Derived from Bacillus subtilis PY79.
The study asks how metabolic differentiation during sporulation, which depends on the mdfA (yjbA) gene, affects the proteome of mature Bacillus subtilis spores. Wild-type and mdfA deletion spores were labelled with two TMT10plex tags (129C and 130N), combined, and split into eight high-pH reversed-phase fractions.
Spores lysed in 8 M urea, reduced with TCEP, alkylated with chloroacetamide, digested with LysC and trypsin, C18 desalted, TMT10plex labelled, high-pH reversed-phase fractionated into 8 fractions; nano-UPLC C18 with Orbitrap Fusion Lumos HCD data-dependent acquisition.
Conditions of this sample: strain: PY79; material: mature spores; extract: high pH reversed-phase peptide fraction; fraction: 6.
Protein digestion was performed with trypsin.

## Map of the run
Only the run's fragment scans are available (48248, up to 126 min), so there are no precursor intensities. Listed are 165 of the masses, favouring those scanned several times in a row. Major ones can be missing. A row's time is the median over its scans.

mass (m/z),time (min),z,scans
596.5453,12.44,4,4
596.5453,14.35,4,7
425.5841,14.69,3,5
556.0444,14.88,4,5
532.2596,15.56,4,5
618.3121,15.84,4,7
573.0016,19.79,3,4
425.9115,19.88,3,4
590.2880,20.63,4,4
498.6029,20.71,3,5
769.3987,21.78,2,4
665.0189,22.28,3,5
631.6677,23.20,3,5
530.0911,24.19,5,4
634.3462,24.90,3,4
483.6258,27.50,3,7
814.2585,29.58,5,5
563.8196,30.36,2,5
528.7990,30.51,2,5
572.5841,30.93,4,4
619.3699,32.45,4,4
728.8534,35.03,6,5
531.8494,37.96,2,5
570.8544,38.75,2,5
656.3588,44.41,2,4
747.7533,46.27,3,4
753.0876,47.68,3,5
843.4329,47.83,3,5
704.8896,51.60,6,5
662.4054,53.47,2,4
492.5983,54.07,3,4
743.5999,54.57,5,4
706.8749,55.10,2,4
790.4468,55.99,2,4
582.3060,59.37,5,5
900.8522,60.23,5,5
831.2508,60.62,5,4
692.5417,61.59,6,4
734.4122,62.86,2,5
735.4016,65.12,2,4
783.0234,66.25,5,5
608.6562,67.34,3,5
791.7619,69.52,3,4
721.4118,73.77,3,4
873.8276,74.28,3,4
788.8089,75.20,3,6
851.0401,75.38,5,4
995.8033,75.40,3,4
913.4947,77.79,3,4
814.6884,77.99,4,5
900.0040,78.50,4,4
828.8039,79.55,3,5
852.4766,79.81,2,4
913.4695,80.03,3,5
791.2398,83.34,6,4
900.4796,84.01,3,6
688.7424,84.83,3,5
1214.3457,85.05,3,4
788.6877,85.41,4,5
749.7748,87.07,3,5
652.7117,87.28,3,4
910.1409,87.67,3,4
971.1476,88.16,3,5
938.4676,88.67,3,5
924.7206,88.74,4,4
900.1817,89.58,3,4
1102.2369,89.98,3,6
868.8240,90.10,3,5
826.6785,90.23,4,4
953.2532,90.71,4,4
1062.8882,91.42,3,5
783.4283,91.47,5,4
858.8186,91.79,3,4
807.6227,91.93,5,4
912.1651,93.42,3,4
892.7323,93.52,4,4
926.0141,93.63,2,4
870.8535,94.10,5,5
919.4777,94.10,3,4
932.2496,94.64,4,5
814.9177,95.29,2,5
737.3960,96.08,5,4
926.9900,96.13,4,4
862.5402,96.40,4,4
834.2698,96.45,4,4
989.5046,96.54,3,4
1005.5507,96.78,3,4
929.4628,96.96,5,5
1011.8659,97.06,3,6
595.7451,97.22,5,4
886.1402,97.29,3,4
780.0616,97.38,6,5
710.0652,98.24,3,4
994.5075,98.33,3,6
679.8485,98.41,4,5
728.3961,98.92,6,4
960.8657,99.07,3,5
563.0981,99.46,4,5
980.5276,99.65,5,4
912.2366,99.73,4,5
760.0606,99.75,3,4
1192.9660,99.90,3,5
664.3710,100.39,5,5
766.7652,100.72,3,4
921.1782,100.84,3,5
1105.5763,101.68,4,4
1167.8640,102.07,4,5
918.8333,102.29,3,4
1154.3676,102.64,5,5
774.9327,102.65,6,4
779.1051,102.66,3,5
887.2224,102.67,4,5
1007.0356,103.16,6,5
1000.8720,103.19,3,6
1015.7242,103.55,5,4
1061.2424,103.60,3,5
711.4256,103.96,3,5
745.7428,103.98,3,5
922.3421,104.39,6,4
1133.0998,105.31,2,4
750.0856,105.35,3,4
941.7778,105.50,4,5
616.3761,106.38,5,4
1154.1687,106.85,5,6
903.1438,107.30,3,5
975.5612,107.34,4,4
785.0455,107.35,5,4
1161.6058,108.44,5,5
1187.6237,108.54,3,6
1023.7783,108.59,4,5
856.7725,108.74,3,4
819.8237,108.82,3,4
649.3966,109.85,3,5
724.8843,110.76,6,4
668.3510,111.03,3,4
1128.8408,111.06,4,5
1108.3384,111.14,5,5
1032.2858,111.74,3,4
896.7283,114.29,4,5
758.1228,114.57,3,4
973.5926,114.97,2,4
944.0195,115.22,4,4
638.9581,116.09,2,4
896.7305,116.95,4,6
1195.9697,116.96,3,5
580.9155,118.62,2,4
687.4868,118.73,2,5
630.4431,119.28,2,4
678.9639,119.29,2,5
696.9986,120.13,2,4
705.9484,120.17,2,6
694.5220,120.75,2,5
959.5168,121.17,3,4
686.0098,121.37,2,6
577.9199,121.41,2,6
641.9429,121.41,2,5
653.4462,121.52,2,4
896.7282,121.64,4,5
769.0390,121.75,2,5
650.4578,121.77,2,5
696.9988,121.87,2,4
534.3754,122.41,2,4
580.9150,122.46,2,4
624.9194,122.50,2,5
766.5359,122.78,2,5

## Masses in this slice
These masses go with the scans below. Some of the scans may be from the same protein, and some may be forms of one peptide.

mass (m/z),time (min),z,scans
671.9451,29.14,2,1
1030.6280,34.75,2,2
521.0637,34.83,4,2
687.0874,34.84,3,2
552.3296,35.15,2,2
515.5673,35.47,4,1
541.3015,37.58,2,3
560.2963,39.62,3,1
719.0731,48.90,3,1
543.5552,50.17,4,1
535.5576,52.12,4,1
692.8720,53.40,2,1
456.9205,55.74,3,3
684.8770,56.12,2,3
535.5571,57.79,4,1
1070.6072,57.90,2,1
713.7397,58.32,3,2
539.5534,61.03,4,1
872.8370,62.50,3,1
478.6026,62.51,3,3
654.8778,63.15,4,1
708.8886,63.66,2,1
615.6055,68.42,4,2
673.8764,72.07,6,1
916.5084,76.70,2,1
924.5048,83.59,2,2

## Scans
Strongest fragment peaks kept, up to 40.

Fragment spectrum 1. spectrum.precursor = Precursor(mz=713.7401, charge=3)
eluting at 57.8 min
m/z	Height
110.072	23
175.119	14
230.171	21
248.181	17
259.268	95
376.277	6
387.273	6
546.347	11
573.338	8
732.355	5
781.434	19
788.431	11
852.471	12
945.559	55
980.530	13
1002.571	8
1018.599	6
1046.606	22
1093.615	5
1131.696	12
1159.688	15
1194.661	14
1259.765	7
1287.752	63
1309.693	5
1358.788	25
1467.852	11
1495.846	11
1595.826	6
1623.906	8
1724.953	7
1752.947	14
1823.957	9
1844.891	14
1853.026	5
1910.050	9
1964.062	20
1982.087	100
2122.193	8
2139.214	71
Top hit: (tmt)-GWK(tmt)DTIQAHAGEVLR
Match probability: 99%
Assigned peaks:
mz,ion
175.119,y1 +R
387.273,y3 +VL
573.338,y5 +GE
781.434,y7 +HA
852.471,y8 +A
980.530,y9 +Q
1093.615,y10 +I
1194.661,y11 +T
1309.693,y12 +D
1853.026,y14 +WK(tmt)
945.559,b4
1046.606,b5 +T
1159.688,b6 +I
1287.752,b7 +Q
1358.788,b8 +A
1495.846,b9 +H
1623.906,b11 +AG
1752.947,b12 +E
1131.696,a6
1467.852,a9
1724.953,a12
2139.214,p
110.072,immonium H
230.171,tag ion

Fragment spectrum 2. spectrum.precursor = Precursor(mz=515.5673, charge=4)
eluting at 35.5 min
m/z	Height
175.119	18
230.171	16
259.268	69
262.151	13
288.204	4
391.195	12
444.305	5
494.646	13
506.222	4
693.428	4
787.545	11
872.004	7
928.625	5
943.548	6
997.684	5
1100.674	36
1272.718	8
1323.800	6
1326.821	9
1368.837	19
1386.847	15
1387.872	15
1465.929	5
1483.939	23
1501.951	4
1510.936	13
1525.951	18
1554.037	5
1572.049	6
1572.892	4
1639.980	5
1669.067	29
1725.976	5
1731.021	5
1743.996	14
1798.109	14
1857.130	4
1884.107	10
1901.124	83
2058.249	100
Top hit: (tmt)-VTK(tmt)PLAQK(tmt)DESR
Match probability: 99%
Assigned peaks:
mz,ion
175.119,y1 +R
262.151,y2 +S
391.195,y3 +E
506.222,y4 +D
1272.718,y9
1731.021,y11 +TK(tmt)
787.545,b3 +(tmt)-VTK(tmt)
997.684,b5 +PL
1554.037,b8 +AQK(tmt)
1669.067,b9 +D
1798.109,b10 +E
230.171,tag ion

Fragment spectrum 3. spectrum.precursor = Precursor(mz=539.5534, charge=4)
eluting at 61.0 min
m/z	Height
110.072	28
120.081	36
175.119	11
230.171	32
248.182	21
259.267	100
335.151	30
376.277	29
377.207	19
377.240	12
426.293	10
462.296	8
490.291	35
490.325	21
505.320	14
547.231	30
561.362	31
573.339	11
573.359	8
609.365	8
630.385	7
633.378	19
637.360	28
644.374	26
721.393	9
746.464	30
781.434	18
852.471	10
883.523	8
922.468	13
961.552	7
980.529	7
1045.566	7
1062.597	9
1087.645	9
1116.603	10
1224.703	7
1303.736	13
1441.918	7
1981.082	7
Compared with scan 1, the neutral mass is about 15.99 Da heavier. Recurring here: that scan's y1, y5, y7, y8 and y9. Shifted by that mass: that scan's b4 to 961.552, b5 to 1062.597, b7 to 1303.736.
Top hit: (tmt)-GW(ox)K(tmt)DTIQAHAGEVLR
Match probability: 70%
Close rivals: none of these - 30%
Assigned peaks:
mz,ion
175.119,y1 +R
573.339,y5
644.374,y6 +A
781.434,y7 +H
852.471,y8 +A
980.529,y9 +Q
961.552,b4
1062.597,b5 +T
1303.736,b7 +IQ
1981.082,b14
1045.566,b5-NH3
110.072,immonium H
230.171,tag ion

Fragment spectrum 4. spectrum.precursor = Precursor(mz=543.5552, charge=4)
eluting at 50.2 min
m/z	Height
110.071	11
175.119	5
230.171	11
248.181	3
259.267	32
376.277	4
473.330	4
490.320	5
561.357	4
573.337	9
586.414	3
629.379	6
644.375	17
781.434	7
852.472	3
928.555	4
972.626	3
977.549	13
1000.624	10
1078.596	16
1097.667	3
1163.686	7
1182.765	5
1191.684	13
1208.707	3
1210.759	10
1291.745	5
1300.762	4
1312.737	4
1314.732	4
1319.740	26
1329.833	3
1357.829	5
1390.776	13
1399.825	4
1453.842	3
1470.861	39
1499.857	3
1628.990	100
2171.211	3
Compared with scan 1, this peptide measures about 31.99 Da heavier. The peaks in common include that scan's y1, y5, y7 and y8. Shifted by that mass: scan 1's b4 to 977.549, b5 to 1078.596, b6 to 1191.684, b7 to 1319.740, b8 to 1390.776.
Top hit: (tmt)-GW(diox)K(tmt)DTIQAHAGEVLR
Match probability: 85%
Close rivals: none of these - 15%
Assigned peaks:
mz,ion
175.119,y1 +R
573.337,y5
644.375,y6 +A
781.434,y7 +H
852.472,y8 +A
977.549,b4
1078.596,b5 +T
1191.684,b6 +I
1319.740,b7 +Q
1390.776,b8 +A
1163.686,a6
1291.745,a7
2171.211,p
110.071,immonium H
230.171,tag ion

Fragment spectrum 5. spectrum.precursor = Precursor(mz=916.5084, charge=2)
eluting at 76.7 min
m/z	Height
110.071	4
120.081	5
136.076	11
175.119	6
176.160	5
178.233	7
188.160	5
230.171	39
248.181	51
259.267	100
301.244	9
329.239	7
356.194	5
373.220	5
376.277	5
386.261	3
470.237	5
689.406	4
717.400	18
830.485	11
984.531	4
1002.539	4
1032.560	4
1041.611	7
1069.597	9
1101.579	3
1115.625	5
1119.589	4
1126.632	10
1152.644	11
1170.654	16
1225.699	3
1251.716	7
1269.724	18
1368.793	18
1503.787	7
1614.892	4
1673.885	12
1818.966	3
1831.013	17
Top hit: (tmt)-VGTTEIW(ox)SIINPTR
Match probability: 90%
Assigned peaks:
mz,ion
175.119,y1 +R
373.220,y3 +PT
1002.539,y8
1115.625,y9 +I
1503.787,y13
329.239,b1 +(tmt)-V
386.261,b2 +G
717.400,b5 +TTE
830.485,b6 +I
1032.560,b7 +W(ox)
1119.589,b8 +S
356.194,y3-NH3
470.237,y4-NH3
984.531,y8-H2O
1101.579,b8-H2O
301.244,a1
689.406,a5
230.171,tag ion

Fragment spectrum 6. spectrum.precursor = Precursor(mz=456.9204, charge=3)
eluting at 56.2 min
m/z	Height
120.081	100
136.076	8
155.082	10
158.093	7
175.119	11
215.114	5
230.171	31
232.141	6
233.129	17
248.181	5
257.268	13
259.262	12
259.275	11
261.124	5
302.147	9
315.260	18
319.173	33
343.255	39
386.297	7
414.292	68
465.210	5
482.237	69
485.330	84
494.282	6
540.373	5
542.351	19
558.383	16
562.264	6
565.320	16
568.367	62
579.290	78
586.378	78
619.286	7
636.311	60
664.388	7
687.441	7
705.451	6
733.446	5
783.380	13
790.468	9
Top hit: (tmt)-IAATFGPYSGR
Match probability: 99%
Assigned peaks:
mz,ion
175.119,y1 +R
232.141,y2 +G
319.173,y3 +S
482.237,y4 +Y
579.290,y5 +P
636.311,y6 +G
783.380,y7 +F
343.255,b1 +(tmt)-I
414.292,b2 +A
485.330,b3 +A
586.378,b4 +T
733.446,b5 +F
790.468,b6 +G
158.093,y1-NH3
215.114,y2-NH3
302.147,y3-NH3
465.210,y4-NH3
562.264,y5-NH3
619.286,y6-NH3
568.367,b4-H2O
315.260,a1
386.297,a2
558.383,a4
705.451,a5
155.082,int. GP
233.129,int. PY-CO
261.124,int. PY
120.081,immonium F
136.076,immonium Y
230.171,tag ion

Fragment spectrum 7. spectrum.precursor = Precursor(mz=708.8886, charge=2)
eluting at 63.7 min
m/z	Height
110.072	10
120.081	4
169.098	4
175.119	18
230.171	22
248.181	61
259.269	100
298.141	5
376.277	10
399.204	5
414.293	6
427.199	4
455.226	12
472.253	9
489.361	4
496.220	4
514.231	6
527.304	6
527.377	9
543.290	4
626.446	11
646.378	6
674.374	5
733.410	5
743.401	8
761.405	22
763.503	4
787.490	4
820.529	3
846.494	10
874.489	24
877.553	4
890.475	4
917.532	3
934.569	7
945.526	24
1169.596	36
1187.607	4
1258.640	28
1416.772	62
Top hit: (tmt)-LN(-nh3)SFSLAPAER
Match probability: 35%
Close rivals: (tmt)-LN(-nh3)SFSIAPAER - 35%; none of these - 30%
I/L variants: identical fragment masses.
Assigned peaks (top candidate):
mz,ion
175.119,y1 +R
472.253,y4 +PAE
543.290,y5 +A
743.401,y7 +SL
890.475,y8 +F
527.304,b3 +(tmt)-LN(-nh3)S
674.374,b4 +F
761.405,b5 +S
874.489,b6 +L
945.526,b7 +A
455.226,y4-NH3
646.378,a4
733.410,a5
846.494,a6
917.532,a7
1416.772,p
298.141,int. PAE
120.081,immonium F
230.171,tag ion

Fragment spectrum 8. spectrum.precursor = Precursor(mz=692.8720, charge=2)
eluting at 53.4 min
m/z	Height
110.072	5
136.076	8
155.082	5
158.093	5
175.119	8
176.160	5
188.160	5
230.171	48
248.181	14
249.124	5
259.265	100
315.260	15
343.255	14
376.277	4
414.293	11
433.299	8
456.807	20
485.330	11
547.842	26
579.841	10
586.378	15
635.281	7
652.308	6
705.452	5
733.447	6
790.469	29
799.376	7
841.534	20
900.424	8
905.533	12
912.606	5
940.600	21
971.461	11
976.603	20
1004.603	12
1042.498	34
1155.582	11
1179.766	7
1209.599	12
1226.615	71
Relative to scan 6, this peptide measures about 15.99 Da heavier. The peaks in common include scan 6's b1, b2, b3, b4, b5, b6 and y1. Shifted by that mass: scan 6's y6 to 652.308, y7 to 799.376.
Top hit: (tmt)-IAATFGP(ox)YSGR
Match probability: 70%
Close rivals: none of these - 30%
Assigned peaks:
mz,ion
175.119,y1 +R
652.308,y6
799.376,y7 +F
900.424,y8 +T
971.461,y9 +A
1042.498,y10 +A
343.255,b1 +(tmt)-I
414.293,b2 +A
485.330,b3 +A
586.378,b4 +T
733.447,b5 +F
790.469,b6 +G
158.093,y1-NH3
635.281,y6-NH3
315.260,a1
705.452,a5
136.076,immonium Y
230.171,tag ion

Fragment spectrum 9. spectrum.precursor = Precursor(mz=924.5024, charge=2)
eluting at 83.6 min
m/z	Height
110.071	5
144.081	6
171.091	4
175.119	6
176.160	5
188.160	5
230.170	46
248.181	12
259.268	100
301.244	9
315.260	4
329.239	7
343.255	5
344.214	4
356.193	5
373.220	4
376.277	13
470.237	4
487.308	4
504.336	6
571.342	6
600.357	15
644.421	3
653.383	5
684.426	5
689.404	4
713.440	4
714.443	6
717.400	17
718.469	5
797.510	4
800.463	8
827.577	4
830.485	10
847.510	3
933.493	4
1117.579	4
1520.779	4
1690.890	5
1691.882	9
Relative to scan 5, this peptide measures about 15.99 Da heavier. Shared peaks include that scan's b1, b5, b6, y1 and y3.
Top hit: (tmt)-VGTTEIW(diox)SIINPTR
Match probability: 90%
Assigned peaks:
mz,ion
175.119,y1 +R
373.220,y3 +PT
800.463,y7
329.239,b1 +(tmt)-V
487.308,b3 +GT
717.400,b5 +TE
830.485,b6 +I
356.193,y3-NH3
470.237,y4-NH3
1117.579,b8-H2O
301.244,a1
689.404,a5
230.170,tag ion

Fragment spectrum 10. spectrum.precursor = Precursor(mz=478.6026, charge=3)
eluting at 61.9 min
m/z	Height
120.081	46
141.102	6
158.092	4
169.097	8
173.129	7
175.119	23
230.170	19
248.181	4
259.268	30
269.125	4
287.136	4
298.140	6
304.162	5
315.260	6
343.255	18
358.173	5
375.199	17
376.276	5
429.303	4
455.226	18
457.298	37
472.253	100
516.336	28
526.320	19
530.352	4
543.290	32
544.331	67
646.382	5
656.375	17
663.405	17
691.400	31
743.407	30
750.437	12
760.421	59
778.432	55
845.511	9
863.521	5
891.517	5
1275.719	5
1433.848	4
Top hit: (tmt)-LNSFSLAPAER
Match probability: 50%
Close rivals: (tmt)-LNSFSIAPAER - 50%
I/L variants: identical fragment masses.
Assigned peaks (top candidate):
mz,ion
175.119,y1 +R
304.162,y2 +E
375.199,y3 +A
472.253,y4 +P
543.290,y5 +A
656.375,y6 +L
743.407,y7 +S
343.255,b1 +(tmt)-L
457.298,b2 +N
544.331,b3 +S
691.400,b4 +F
778.432,b5 +S
891.517,b6 +L
158.092,y1-NH3
287.136,y2-NH3
358.173,y3-NH3
455.226,y4-NH3
526.320,b3-H2O
760.421,b5-H2O
315.260,a1
429.303,a2
516.336,a3
663.405,a4
750.437,a5
863.521,a6
141.102,int. AP-CO
169.097,int. AP
298.140,int. PAE
120.081,immonium F
230.170,tag ion

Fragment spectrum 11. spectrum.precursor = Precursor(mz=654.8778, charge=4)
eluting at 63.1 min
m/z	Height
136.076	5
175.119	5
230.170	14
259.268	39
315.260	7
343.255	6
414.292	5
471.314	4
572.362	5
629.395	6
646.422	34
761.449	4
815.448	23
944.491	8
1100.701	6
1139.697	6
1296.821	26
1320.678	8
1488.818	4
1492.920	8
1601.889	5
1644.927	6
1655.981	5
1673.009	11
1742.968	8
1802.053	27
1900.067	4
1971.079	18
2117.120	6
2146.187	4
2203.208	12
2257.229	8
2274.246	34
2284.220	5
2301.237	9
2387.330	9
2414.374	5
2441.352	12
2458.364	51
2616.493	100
Top hit: (tmt)-LAGTQDEYGRPVLLLN(deam)NK(tmt)R
Match probability: 99%
Assigned peaks:
mz,ion
175.119,y1 +R
646.422,y3 +NK(tmt)
761.449,y4 +N(deam)
1100.701,y7 +LLL
1296.821,y9 +PV
1673.009,y12 +YGR
1802.053,y13 +E
2146.187,y16 +TQD
2203.208,y17 +G
2274.246,y18 +A
343.255,b1 +(tmt)-L
414.292,b2 +A
471.314,b3 +G
572.362,b4 +T
815.448,b6 +QD
944.491,b7 +E
1320.678,b10 +YGR
1742.968,b14
1971.079,b16 +LN(deam)
629.395,y3-NH3
1492.920,y11-NH3
1655.981,y12-NH3
1900.067,y14-NH3
2257.229,y18-NH3
315.260,a1
2616.493,p
136.076,immonium Y
230.170,tag ion

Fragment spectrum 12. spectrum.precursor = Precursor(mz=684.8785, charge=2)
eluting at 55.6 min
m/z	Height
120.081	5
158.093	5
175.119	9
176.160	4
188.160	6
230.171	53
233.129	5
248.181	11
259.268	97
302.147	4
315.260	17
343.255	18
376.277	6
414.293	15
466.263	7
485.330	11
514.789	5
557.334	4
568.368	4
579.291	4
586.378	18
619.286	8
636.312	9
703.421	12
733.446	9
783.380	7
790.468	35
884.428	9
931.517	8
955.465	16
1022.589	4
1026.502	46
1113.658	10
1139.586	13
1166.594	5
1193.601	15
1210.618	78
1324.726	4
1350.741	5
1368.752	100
The same neutral mass as scan 6, in a different charge state. The peaks in common include scan 6's b3, b4, b5, b6, y1, y5, y6 and y7.
Top hit: (tmt)-IAATFGPYSGR
Match probability: 99%
Assigned peaks:
mz,ion
175.119,y1 +R
579.291,y5
636.312,y6 +G
783.380,y7 +F
884.428,y8 +T
955.465,y9 +A
1026.502,y10 +A
343.255,b1 +(tmt)-I
414.293,b2 +A
485.330,b3 +A
586.378,b4 +T
733.446,b5 +F
790.468,b6 +G
158.093,y1-NH3
302.147,y3-NH3
619.286,y6-NH3
568.368,b4-H2O
315.260,a1
1368.752,p
120.081,immonium F
230.171,tag ion

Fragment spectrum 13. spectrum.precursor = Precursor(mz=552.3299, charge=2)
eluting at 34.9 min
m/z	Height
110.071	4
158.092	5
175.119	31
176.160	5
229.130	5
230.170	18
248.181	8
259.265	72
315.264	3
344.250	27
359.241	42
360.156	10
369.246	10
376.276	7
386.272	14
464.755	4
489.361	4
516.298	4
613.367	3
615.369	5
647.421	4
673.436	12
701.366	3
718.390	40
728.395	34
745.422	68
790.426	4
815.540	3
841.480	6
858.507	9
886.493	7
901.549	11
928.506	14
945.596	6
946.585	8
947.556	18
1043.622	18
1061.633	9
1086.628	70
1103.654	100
Top hit: (tmt)-RPFDIAR
Match probability: 99%
Assigned peaks:
mz,ion
175.119,y1 +R
359.241,y3 +IA
718.390,y6 +PFD
386.272,b1 +(tmt)-R
745.422,b4 +PFD
858.507,b5 +I
158.092,y1-NH3
229.130,y2-NH3
701.366,y6-NH3
613.367,b3-NH3
728.395,b4-NH3
841.480,b5-NH3
1103.654,p
360.156,int. PFD
230.170,tag ion

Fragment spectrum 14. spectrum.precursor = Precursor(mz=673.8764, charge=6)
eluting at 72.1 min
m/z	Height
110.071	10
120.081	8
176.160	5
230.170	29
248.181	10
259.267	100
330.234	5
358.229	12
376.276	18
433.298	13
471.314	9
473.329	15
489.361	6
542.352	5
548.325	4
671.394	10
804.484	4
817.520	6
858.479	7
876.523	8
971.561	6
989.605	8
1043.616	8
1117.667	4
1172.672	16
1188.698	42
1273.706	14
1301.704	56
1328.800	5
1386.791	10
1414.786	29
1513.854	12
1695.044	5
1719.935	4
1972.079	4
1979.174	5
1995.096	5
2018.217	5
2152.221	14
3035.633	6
Top hit: (tmt)-LAGTQDEYGRPVLLLNN(deam)K(tmt)RWHDPVTETPK(tmt) as its M+2 isotope
Match probability: 20%
Close rivals: (tmt)-LAGTQDEYGRPVLLLN(deam)NK(tmt)RWHDPVTETPK(tmt) as its M+2 isotope - 20%; (tmt)-LAGTQDEYGRPVLLLNNK(tmt)RWHDPVTETPK(tmt) as its M+3 isotope - 10%; (tmt)-LAGTQ(deam)DEYGRPVLLLNNK(tmt)RWHDPVTETPK(tmt) as its M+2 isotope - 5%; none of these - 45%
The 1 Da shift has two readings: isotope or deamidation.
Assigned peaks (top candidate):
mz,ion
376.276,y1 +K(tmt)
473.329,y2 +P
471.314,b3 +(tmt)-LAG
110.071,immonium H
230.170,tag ion

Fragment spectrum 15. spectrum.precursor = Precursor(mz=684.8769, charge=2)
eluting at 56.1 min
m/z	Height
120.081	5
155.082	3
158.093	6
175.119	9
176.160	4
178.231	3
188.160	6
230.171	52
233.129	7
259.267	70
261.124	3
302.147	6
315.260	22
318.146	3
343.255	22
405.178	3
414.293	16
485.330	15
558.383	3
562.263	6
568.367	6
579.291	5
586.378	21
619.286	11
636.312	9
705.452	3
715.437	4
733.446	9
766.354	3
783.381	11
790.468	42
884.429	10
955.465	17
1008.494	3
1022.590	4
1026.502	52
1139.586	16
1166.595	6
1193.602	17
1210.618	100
Same neutral mass as scan 6, in a different charge state and at about the same time. Shared peaks include scan 6's b3, b4, b5, b6, y1, y5, y6 and y7.
Top hit: (tmt)-IAATFGPYSGR
Match probability: 99%
Assigned peaks:
mz,ion
175.119,y1 +R
579.291,y5
636.312,y6 +G
783.381,y7 +F
884.429,y8 +T
955.465,y9 +A
1026.502,y10 +A
343.255,b1 +(tmt)-I
414.293,b2 +A
485.330,b3 +A
586.378,b4 +T
733.446,b5 +F
790.468,b6 +G
158.093,y1-NH3
302.147,y3-NH3
562.263,y5-NH3
619.286,y6-NH3
766.354,y7-NH3
1008.494,y10-H2O
568.367,b4-H2O
715.437,b5-H2O
315.260,a1
558.383,a4
705.452,a5
155.082,int. GP
233.129,int. PY-CO
261.124,int. PY
318.146,int. GPY
405.178,int. GPYS
120.081,immonium F
230.171,tag ion

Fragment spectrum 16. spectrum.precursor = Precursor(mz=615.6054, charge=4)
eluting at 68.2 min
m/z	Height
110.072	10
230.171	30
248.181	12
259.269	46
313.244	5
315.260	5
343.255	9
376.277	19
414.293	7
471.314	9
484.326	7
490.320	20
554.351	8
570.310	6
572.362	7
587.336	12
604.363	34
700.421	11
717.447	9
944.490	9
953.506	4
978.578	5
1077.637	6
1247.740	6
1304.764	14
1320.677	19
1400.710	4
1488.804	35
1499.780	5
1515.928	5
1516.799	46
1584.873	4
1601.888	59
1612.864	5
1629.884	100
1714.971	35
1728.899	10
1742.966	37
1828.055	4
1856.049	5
Compared with scan 11, this peptide measures about 157.09 Da lighter. Recurring here: that scan's b1, b2, b3, b4, b7, b10 and b14. Moved by the same mass: scan 11's y4 to 604.363 (y3 here), y12 to 1515.928 (y11 here).
Top hit: (tmt)-LAGTQDEYGRPVLLLNNK(tmt)
Match probability: 99%
Assigned peaks:
mz,ion
376.277,y1 +K(tmt)
490.320,y2 +N
604.363,y3 +N
717.447,y4 +L
1515.928,y11
587.336,y13^3+ +DE
343.255,b1 +(tmt)-L
414.293,b2 +A
471.314,b3 +G
572.362,b4 +T
700.421,b5 +Q
944.490,b7 +DE
1320.677,b10 +YGR
1516.799,b12 +PV
1629.884,b13 +L
1742.966,b14 +L
1856.049,b15 +L
554.351,b4-H2O
1400.710,b11-NH3
1499.780,b12-NH3
1612.864,b13-NH3
315.260,a1
1488.804,a12
1601.888,a13
1714.971,a14
1828.055,a15
230.171,tag ion

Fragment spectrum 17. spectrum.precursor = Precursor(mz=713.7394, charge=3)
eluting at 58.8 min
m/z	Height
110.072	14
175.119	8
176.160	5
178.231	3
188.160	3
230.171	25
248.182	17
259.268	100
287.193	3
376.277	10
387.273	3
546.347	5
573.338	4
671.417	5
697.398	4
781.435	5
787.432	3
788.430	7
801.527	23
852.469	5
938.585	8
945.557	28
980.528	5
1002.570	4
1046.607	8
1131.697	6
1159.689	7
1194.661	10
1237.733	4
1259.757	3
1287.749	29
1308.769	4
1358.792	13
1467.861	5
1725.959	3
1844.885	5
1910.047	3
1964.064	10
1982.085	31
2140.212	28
The same precursor as scan 1. The peaks in common include that scan's b8, y1, y3, y5, y7, y8, y9 and y11.
Top hit: (tmt)-GWK(tmt)DTIQAHAGEVLR
Match probability: 99%
Assigned peaks:
mz,ion
175.119,y1 +R
387.273,y3 +VL
573.338,y5 +GE
781.435,y7 +HA
852.469,y8 +A
980.528,y9 +Q
1194.661,y11 +TI
287.193,b1 +(tmt)-G
945.557,b4 +WK(tmt)D
1046.607,b5 +T
1159.689,b6 +I
1287.749,b7 +Q
1358.792,b8 +A
1131.697,a6
1259.757,a7
110.072,immonium H
230.171,tag ion
Further peaks fit a co-eluting peptide: (tmt)-VK(tmt)DHVAEALQTLK(tmt), charge 3, m/z 713.77; its peaks: y1 376.277, b3 801.527, b4 938.585, b7 1237.733, b8 1308.769

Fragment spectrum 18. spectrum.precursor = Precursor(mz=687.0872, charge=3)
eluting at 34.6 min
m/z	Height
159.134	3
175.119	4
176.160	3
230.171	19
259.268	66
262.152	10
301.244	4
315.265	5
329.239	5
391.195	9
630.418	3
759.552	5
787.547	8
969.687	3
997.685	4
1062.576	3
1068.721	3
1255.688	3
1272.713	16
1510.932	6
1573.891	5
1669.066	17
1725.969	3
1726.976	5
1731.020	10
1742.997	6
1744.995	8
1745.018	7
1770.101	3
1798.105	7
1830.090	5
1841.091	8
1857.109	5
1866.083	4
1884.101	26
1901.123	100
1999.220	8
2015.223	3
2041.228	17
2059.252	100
Same neutral mass as scan 2, at another charge. The peaks in common include scan 2's b5, b9, b10, y1, y2, y3, y9 and y11.
Top hit: (tmt)-VTK(tmt)PLAQK(tmt)DESR
Match probability: 99%
Assigned peaks:
mz,ion
175.119,y1 +R
262.152,y2 +S
391.195,y3 +E
1062.576,y7
1272.713,y9 +PL
1731.020,y11 +TK(tmt)
329.239,b1 +(tmt)-V
787.547,b3 +TK(tmt)
997.685,b5 +PL
1068.721,b6 +A
1669.066,b9 +QK(tmt)D
1798.105,b10 +E
1255.688,y9-NH3
301.244,a1
759.552,a3
969.687,a5
2059.252,p
230.171,tag ion

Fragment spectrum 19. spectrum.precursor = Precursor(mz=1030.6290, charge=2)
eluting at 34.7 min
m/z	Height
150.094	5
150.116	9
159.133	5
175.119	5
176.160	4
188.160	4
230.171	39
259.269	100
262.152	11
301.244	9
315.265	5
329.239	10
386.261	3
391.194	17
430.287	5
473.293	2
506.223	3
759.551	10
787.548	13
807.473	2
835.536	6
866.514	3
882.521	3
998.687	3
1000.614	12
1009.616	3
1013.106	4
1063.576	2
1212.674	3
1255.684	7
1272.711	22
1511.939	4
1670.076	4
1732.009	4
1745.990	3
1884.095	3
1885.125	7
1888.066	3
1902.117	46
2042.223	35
Top hit: (tmt)-VTK(tmt)PLAQK(tmt)DESR as its M+1 isotope
Match probability: 80%
Close rivals: (tmt)-VTK(tmt)PLAQ(deam)K(tmt)DESR - 15%
The 1 Da shift has two readings: isotope or deamidation.
Assigned peaks (top candidate):
mz,ion
175.119,y1 +R
262.152,y2 +S
391.194,y3 +E
506.223,y4 +D
1272.711,y9
329.239,b1 +(tmt)-V
430.287,b2 +T
787.548,b3 +K(tmt)
1885.125,b11
1255.684,y9-NH3
301.244,a1
759.551,a3
882.521,int. PLAQK(tmt)D
230.171,tag ion

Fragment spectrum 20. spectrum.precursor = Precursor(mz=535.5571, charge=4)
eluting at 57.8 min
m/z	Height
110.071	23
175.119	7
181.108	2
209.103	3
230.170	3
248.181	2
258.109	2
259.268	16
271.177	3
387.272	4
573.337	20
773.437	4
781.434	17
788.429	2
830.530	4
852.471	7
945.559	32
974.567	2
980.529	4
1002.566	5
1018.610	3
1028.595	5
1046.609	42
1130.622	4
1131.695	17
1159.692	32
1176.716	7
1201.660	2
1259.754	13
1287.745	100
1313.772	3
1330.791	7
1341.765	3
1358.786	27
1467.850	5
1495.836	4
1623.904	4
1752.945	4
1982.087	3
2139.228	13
Same neutral mass as scan 1, in a different charge state and at about the same time. Recurring here: scan 1's b11, b12, y1, y3, y5, y7, y8 and y9.
Top hit: (tmt)-GWK(tmt)DTIQAHAGEVLR
Match probability: 99%
Assigned peaks:
mz,ion
175.119,y1 +R
387.272,y3 +VL
573.337,y5 +GE
781.434,y7 +HA
852.471,y8 +A
980.529,y9 +Q
830.530,b3 +(tmt)-GWK(tmt)
945.559,b4 +D
1046.609,b5 +T
1159.692,b6 +I
1287.745,b7 +Q
1358.786,b8 +A
1495.836,b9 +H
1623.904,b11 +AG
1752.945,b12 +E
271.177,y2-NH3
1028.595,b5-H2O
1341.765,b8-NH3
1018.610,a5
1131.695,a6
1259.754,a7
1330.791,a8
1467.850,a9
181.108,int. AH-CO
209.103,int. AH
258.109,int. AGE
110.071,immonium H
230.170,tag ion

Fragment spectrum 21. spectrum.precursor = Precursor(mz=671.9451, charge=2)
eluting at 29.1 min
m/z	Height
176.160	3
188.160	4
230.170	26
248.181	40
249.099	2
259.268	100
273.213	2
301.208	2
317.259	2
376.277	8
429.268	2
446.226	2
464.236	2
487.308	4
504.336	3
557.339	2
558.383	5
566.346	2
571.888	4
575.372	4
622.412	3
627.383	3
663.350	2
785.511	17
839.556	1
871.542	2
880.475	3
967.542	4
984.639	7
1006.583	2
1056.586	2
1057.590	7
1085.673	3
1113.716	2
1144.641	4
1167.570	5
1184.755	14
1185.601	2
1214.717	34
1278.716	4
Top hit: VTK(tmt)PLAQK(tmt)
Match probability: 90%
Assigned peaks:
mz,ion
376.277,y1 +K(tmt)
504.336,y2 +Q
575.372,y3 +A
785.511,y5 +PL
571.888,y6^2+ +K(tmt)
622.412,y7^2+ +T
558.383,b3 +VTK(tmt)
839.556,b6 +PLA
487.308,y2-NH3
230.170,tag ion

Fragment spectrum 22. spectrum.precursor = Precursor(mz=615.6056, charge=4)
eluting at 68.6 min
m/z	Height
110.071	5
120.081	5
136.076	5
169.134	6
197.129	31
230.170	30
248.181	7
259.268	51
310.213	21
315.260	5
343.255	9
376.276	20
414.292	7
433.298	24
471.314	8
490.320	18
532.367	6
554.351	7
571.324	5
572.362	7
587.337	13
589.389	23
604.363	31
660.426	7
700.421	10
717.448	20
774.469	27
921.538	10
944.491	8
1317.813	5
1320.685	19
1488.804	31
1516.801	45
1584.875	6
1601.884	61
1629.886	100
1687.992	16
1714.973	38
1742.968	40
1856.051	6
The same precursor as scan 16 and at about the same time. Shared peaks include scan 16's b13, b14, b15, y1, y2, y3, y4 and y13^3+.
Top hit: (tmt)-LAGTQDEYGRPVLLLNNK(tmt)
Match probability: 99%
Assigned peaks:
mz,ion
376.276,y1 +K(tmt)
490.320,y2 +N
604.363,y3 +N
717.448,y4 +L
587.337,y13^3+
343.255,b1 +(tmt)-L
414.292,b2 +A
471.314,b3 +G
572.362,b4 +T
700.421,b5 +Q
944.491,b7 +DE
1320.685,b10 +YGR
1516.801,b12 +PV
1629.886,b13 +L
1742.968,b14 +L
1856.051,b15 +L
554.351,b4-H2O
315.260,a1
1488.804,a12
1601.884,a13
1714.973,a14
169.134,int. PV-CO
197.129,int. PV
310.213,int. PVL
136.076,immonium Y
230.170,tag ion

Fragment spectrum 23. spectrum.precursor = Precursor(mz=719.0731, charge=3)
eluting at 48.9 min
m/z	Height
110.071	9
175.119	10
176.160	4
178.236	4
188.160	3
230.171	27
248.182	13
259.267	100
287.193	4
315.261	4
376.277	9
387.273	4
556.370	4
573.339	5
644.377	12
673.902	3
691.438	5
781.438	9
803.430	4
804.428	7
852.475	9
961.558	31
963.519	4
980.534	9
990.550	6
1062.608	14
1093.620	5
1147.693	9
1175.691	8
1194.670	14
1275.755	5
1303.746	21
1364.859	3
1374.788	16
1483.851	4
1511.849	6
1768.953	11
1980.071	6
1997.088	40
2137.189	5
Compared with scan 20, the neutral mass is about 16.00 Da heavier. The peaks in common include scan 20's y1, y3, y5, y7, y8 and y9. Shifted by that mass: scan 20's b4 to 961.558, b5 to 1062.608, b6 to 1175.691, b7 to 1303.746, b8 to 1374.788.
Top hit: (tmt)-GW(ox)K(tmt)DTIQAHAGEVLR
Match probability: 75%
Close rivals: none of these - 25%
Assigned peaks:
mz,ion
175.119,y1 +R
387.273,y3 +VL
573.339,y5 +GE
644.377,y6 +A
781.438,y7 +H
852.475,y8 +A
980.534,y9 +Q
1093.620,y10 +I
1194.670,y11 +T
287.193,b1 +(tmt)-G
961.558,b4 +W(ox)K(tmt)D
1062.608,b5 +T
1175.691,b6 +I
1303.746,b7 +Q
1374.788,b8 +A
1511.849,b9 +H
1768.953,b12 +AGE
1147.693,a6
1275.755,a7
1483.851,a9
110.071,immonium H
230.171,tag ion

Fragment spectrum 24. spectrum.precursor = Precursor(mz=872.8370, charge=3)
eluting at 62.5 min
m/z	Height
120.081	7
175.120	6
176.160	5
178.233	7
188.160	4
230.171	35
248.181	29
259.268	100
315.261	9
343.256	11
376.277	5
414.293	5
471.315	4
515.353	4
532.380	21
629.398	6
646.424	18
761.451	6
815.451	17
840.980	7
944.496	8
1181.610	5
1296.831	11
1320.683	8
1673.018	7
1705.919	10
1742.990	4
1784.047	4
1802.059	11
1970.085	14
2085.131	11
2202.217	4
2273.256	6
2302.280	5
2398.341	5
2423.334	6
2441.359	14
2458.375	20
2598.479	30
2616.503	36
The same neutral mass as scan 11, at another charge. The peaks in common include that scan's b7, b10, y1, y3, y4, y9, y12 and y13.
Top hit: (tmt)-LAGTQDEYGRPVLLLN(deam)NK(tmt)R
Match probability: 90%
Close rivals: (tmt)-LAGTQDEYGRPVLLLNN(deam)K(tmt)R - 5%
The fragments leave the site open.
Assigned peaks (top candidate):
mz,ion
175.120,y1 +R
532.380,y2 +K(tmt)
646.424,y3 +N
761.451,y4 +N(deam)
1296.831,y9
1673.018,y12 +YGR
1802.059,y13 +E
343.256,b1 +(tmt)-L
414.293,b2 +A
471.315,b3 +G
815.451,b6 +TQD
944.496,b7 +E
1320.683,b10 +YGR
2085.131,b17
515.353,y2-NH3
629.398,y3-NH3
1784.047,y13-H2O
315.261,a1
2616.503,p
230.171,tag ion

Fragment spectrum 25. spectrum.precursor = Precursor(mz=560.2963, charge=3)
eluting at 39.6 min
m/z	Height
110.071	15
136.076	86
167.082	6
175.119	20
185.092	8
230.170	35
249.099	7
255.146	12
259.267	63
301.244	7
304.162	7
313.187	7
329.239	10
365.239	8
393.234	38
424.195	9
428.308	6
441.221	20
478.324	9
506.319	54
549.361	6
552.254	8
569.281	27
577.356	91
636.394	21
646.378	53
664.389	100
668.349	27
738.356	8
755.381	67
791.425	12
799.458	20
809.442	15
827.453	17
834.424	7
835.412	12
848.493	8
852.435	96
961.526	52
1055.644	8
Top hit: (tmt)-YLASYPSVQHER
Match probability: 99%
Assigned peaks:
mz,ion
175.119,y1 +R
304.162,y2 +E
441.221,y3 +H
569.281,y4 +Q
668.349,y5 +V
755.381,y6 +S
852.435,y7 +P
393.234,b1 +(tmt)-Y
506.319,b2 +L
577.356,b3 +A
664.389,b4 +S
827.453,b5 +Y
424.195,y3-NH3
552.254,y4-NH3
738.356,y6-NH3
834.424,y7-H2O
835.412,y7-NH3
646.378,b4-H2O
809.442,b5-H2O
365.239,a1
478.324,a2
549.361,a3
636.394,a4
799.458,a5
167.082,int. PS-H2O
185.092,int. PS
110.071,immonium H
136.076,immonium Y
230.170,tag ion

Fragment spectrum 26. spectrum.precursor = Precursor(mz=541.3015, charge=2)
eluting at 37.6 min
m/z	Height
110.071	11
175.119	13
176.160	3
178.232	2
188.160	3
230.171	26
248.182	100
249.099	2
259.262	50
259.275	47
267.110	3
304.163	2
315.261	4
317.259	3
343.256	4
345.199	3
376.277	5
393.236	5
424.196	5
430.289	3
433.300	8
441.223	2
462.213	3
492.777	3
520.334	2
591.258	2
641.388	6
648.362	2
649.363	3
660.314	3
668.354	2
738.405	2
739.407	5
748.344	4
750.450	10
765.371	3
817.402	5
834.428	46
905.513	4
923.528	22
Relative to scan 25, the neutral mass is about 597.28 Da lighter. The peaks in common include scan 25's y1, y2, y3 and y5.
Top hit: (tmt)-PSVQHER
Match probability: 65%
Close rivals: none of these - 35%
Assigned peaks:
mz,ion
175.119,y1 +R
304.163,y2 +E
441.223,y3 +H
668.354,y5 +VQ
641.388,b4
424.196,y3-NH3
110.071,immonium H
230.171,tag ion

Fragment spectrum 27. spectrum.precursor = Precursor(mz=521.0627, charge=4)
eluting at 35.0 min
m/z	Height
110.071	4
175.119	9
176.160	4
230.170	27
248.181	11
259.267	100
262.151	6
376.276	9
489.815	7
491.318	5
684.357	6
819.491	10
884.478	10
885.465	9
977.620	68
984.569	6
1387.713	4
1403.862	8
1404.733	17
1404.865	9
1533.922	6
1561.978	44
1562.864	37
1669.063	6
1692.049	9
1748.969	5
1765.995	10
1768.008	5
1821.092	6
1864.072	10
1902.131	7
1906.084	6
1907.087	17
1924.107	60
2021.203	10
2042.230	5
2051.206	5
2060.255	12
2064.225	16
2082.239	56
Top hit: (tmt)-VTK(tmt)PLAQK(tmt)DESR and a sodium ion in place of a proton (+21.982 Da), position not fixed by the fragments
Match probability: 30%
Close rivals: none of these - 70%
Assigned peaks:
mz,ion
175.119,y1 +R
262.151,y2 +S
885.465,y5 +K(tmt)D(na)E
1907.087,b11
230.170,tag ion

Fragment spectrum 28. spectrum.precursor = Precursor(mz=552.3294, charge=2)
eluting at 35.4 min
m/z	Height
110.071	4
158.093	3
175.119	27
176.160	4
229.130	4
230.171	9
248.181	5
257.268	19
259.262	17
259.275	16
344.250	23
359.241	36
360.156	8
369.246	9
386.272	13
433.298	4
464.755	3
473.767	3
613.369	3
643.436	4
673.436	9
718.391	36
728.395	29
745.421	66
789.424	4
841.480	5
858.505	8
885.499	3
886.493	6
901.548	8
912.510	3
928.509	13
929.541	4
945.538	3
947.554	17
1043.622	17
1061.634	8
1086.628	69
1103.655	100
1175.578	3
The same precursor as scan 13. Recurring here: that scan's b1, b4, b5, y1, y3 and y6.
Top hit: (tmt)-RPFDIAR
Match probability: 98%
Assigned peaks:
mz,ion
175.119,y1 +R
359.241,y3 +IA
718.391,y6 +PFD
386.272,b1 +(tmt)-R
745.421,b4 +PFD
858.505,b5 +I
929.541,b6 +A
158.093,y1-NH3
229.130,y2-NH3
613.369,b3-NH3
728.395,b4-NH3
841.480,b5-NH3
912.510,b6-NH3
901.548,a6
1103.655,p
360.156,int. PFD
230.171,tag ion

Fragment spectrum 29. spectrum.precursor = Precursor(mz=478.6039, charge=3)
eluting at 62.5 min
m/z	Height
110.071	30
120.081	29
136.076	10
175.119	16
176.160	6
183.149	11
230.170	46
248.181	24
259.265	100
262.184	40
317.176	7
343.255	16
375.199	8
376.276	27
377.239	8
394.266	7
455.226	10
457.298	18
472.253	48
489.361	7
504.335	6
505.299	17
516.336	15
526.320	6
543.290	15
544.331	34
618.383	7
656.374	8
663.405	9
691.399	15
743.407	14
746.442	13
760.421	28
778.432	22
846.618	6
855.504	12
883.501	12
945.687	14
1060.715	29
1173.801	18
Top hit: (tmt)-LNSFSLAPAER
Match probability: 50%
Close rivals: (tmt)-LNSFSIAPAER - 50%
I/L variants: identical fragment masses.
Assigned peaks (top candidate):
mz,ion
175.119,y1 +R
375.199,y3 +AE
472.253,y4 +P
543.290,y5 +A
656.374,y6 +L
743.407,y7 +S
343.255,b1 +(tmt)-L
457.298,b2 +N
544.331,b3 +S
691.399,b4 +F
778.432,b5 +S
455.226,y4-NH3
526.320,b3-H2O
760.421,b5-H2O
516.336,a3
663.405,a4
120.081,immonium F
230.170,tag ion

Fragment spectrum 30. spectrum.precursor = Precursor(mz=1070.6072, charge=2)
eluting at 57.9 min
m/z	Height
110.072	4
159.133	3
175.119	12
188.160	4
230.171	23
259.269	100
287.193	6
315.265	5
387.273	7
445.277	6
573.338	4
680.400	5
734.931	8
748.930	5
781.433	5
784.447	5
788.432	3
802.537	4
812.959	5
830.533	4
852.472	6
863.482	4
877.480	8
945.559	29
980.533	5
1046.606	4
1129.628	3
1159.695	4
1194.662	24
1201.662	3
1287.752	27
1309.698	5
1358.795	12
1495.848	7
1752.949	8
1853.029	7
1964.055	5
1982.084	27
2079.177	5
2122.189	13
Top hit: (tmt)-GWK(tmt)DTIQAHAGEVLR as its M+1 isotope
Match probability: 99%
Assigned peaks:
mz,ion
175.119,y1 +R
387.273,y3 +VL
573.338,y5 +GE
781.433,y7 +HA
852.472,y8 +A
980.533,y9 +Q
1194.662,y11 +TI
1309.698,y12 +D
1853.029,y14 +WK(tmt)
287.193,b1 +(tmt)-G
830.533,b3 +WK(tmt)
945.559,b4 +D
1046.606,b5 +T
1159.695,b6 +I
1287.752,b7 +Q
1358.795,b8 +A
1495.848,b9 +H
1752.949,b12 +AGE
445.277,a2
802.537,a3
110.072,immonium H
230.171,tag ion

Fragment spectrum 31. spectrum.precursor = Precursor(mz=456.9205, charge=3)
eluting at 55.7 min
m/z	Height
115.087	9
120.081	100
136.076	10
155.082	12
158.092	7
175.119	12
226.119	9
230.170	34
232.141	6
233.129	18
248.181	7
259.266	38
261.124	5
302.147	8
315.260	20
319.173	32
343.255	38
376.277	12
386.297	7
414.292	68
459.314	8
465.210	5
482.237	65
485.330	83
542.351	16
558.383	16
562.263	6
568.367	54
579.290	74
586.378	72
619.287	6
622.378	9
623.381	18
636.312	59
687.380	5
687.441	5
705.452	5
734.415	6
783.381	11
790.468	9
The same precursor as scan 6. Recurring here: scan 6's b6, y1, y2, y3, y4, y5, y6 and y7.
Top hit: (tmt)-IAATFGPYSGR
Match probability: 99%
Assigned peaks:
mz,ion
175.119,y1 +R
232.141,y2 +G
319.173,y3 +S
482.237,y4 +Y
579.290,y5 +P
636.312,y6 +G
783.381,y7 +F
343.255,b1 +(tmt)-I
414.292,b2 +A
485.330,b3 +A
586.378,b4 +T
790.468,b6 +FG
158.092,y1-NH3
302.147,y3-NH3
465.210,y4-NH3
562.263,y5-NH3
619.287,y6-NH3
568.367,b4-H2O
315.260,a1
386.297,a2
558.383,a4
155.082,int. GP
233.129,int. PY-CO
261.124,int. PY
120.081,immonium F
136.076,immonium Y
230.170,tag ion

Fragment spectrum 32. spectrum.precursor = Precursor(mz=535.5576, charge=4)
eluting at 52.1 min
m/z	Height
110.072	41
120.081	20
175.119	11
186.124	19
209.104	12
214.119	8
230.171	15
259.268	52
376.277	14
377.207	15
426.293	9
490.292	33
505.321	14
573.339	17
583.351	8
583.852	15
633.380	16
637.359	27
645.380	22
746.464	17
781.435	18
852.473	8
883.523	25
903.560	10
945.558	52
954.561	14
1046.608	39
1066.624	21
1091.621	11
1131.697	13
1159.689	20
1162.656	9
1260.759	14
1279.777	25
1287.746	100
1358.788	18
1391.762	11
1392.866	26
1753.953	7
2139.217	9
Same precursor as scan 20, but 6 min earlier. Shared peaks include scan 20's b5, b6, b7, b8, y1, y5, y7 and y8.
Top hit: (tmt)-GWK(tmt)DTIQAHAGEVLR
Match probability: 99%
Assigned peaks:
mz,ion
175.119,y1 +R
573.339,y5
781.435,y7 +HA
852.473,y8 +A
945.558,b4
1046.608,b5 +T
1159.689,b6 +I
1287.746,b7 +Q
1358.788,b8 +A
1131.697,a6
2139.217,p
110.072,immonium H
230.171,tag ion

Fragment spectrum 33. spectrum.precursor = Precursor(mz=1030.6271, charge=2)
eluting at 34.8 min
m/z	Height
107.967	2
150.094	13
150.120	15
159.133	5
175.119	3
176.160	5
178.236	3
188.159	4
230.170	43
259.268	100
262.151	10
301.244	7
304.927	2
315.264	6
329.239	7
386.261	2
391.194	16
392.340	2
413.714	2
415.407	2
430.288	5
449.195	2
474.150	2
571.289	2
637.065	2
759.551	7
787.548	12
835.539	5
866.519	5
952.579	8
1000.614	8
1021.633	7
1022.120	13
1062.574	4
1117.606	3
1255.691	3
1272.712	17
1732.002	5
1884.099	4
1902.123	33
Top hit: (tmt)-VTK(tmt)PLAQK(tmt)DESR as its M+1 isotope
Match probability: 99%
Assigned peaks:
mz,ion
175.119,y1 +R
262.151,y2 +S
391.194,y3 +E
1062.574,y7
1272.712,y9 +PL
329.239,b1 +(tmt)-V
430.288,b2 +T
787.548,b3 +K(tmt)
1255.691,y9-NH3
301.244,a1
759.551,a3
230.170,tag ion

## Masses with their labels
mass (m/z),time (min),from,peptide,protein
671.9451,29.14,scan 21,VTK(tmt)PLAQK(tmt),cotA
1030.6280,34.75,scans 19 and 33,(tmt)-VTK(tmt)PLAQK(tmt)DESR as its M+1 isotope,cotA
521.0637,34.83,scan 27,(tmt)-VTK(tmt)PLAQK(tmt)DESR with a sodium ion in place of a proton (+21.982 Da); the site is not settled (only a guess),"cotA, if the peptide is right"
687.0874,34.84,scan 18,(tmt)-VTK(tmt)PLAQK(tmt)DESR,cotA
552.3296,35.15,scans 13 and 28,(tmt)-RPFDIAR,cotA
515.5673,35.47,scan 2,(tmt)-VTK(tmt)PLAQK(tmt)DESR,cotA
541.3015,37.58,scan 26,(tmt)-PSVQHER (uncertain),"cotA, if the peptide is right"
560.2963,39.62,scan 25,(tmt)-YLASYPSVQHER,cotA
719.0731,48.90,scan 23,(tmt)-GW(ox)K(tmt)DTIQAHAGEVLR (uncertain),"cotA, if the peptide is right"
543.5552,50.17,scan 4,(tmt)-GW(diox)K(tmt)DTIQAHAGEVLR,cotA
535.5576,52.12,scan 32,(tmt)-GWK(tmt)DTIQAHAGEVLR,cotA
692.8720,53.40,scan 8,(tmt)-IAATFGP(ox)YSGR (uncertain),"cotA, if the peptide is right"
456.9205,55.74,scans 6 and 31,(tmt)-IAATFGPYSGR,cotA
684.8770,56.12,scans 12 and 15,(tmt)-IAATFGPYSGR,cotA
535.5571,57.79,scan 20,(tmt)-GWK(tmt)DTIQAHAGEVLR,cotA
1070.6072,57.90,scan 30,(tmt)-GWK(tmt)DTIQAHAGEVLR as its M+1 isotope,cotA
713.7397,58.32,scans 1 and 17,(tmt)-GWK(tmt)DTIQAHAGEVLR,cotA
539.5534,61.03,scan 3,(tmt)-GW(ox)K(tmt)DTIQAHAGEVLR (uncertain),"cotA, if the peptide is right"
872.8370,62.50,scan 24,(tmt)-LAGTQDEYGRPVLLLN(deam)NK(tmt)R (site uncertain),cotA
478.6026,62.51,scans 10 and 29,(tmt)-LNSFSLAPAER (I or L uncertain),cotA
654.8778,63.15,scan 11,(tmt)-LAGTQDEYGRPVLLLN(deam)NK(tmt)R,cotA
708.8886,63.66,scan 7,(tmt)-LN(-nh3)SFSLAPAER (only a guess),"cotA, if the peptide is right"
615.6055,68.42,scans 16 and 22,(tmt)-LAGTQDEYGRPVLLLNNK(tmt),cotA
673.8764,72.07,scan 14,(tmt)-LAGTQDEYGRPVLLLNN(deam)K(tmt)RWHDPVTETPK(tmt) as its M+2 isotope (only a guess),"cotA, if the peptide is right"
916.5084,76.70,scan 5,(tmt)-VGTTEIW(ox)SIINPTR,cotA
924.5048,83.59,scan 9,(tmt)-VGTTEIW(diox)SIINPTR,cotA

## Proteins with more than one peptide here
- Scans 1, 2, 4, 5, 6, 9, 10, 11, 12, 13, 15, 16, 17, 18, 19, 20, 21, 22, 24, 25, 28, 29, 30, 31, 32 and 33: 10 peptides of Laccase (cotA, P07788). These scans cover residues 289-299, 339-350, 354-365, 374-392, 403-416, 434-440 and 462-487 of its 513 residues. Scans 3, 7, 8, 14, 23, 26 and 27 may belong here too.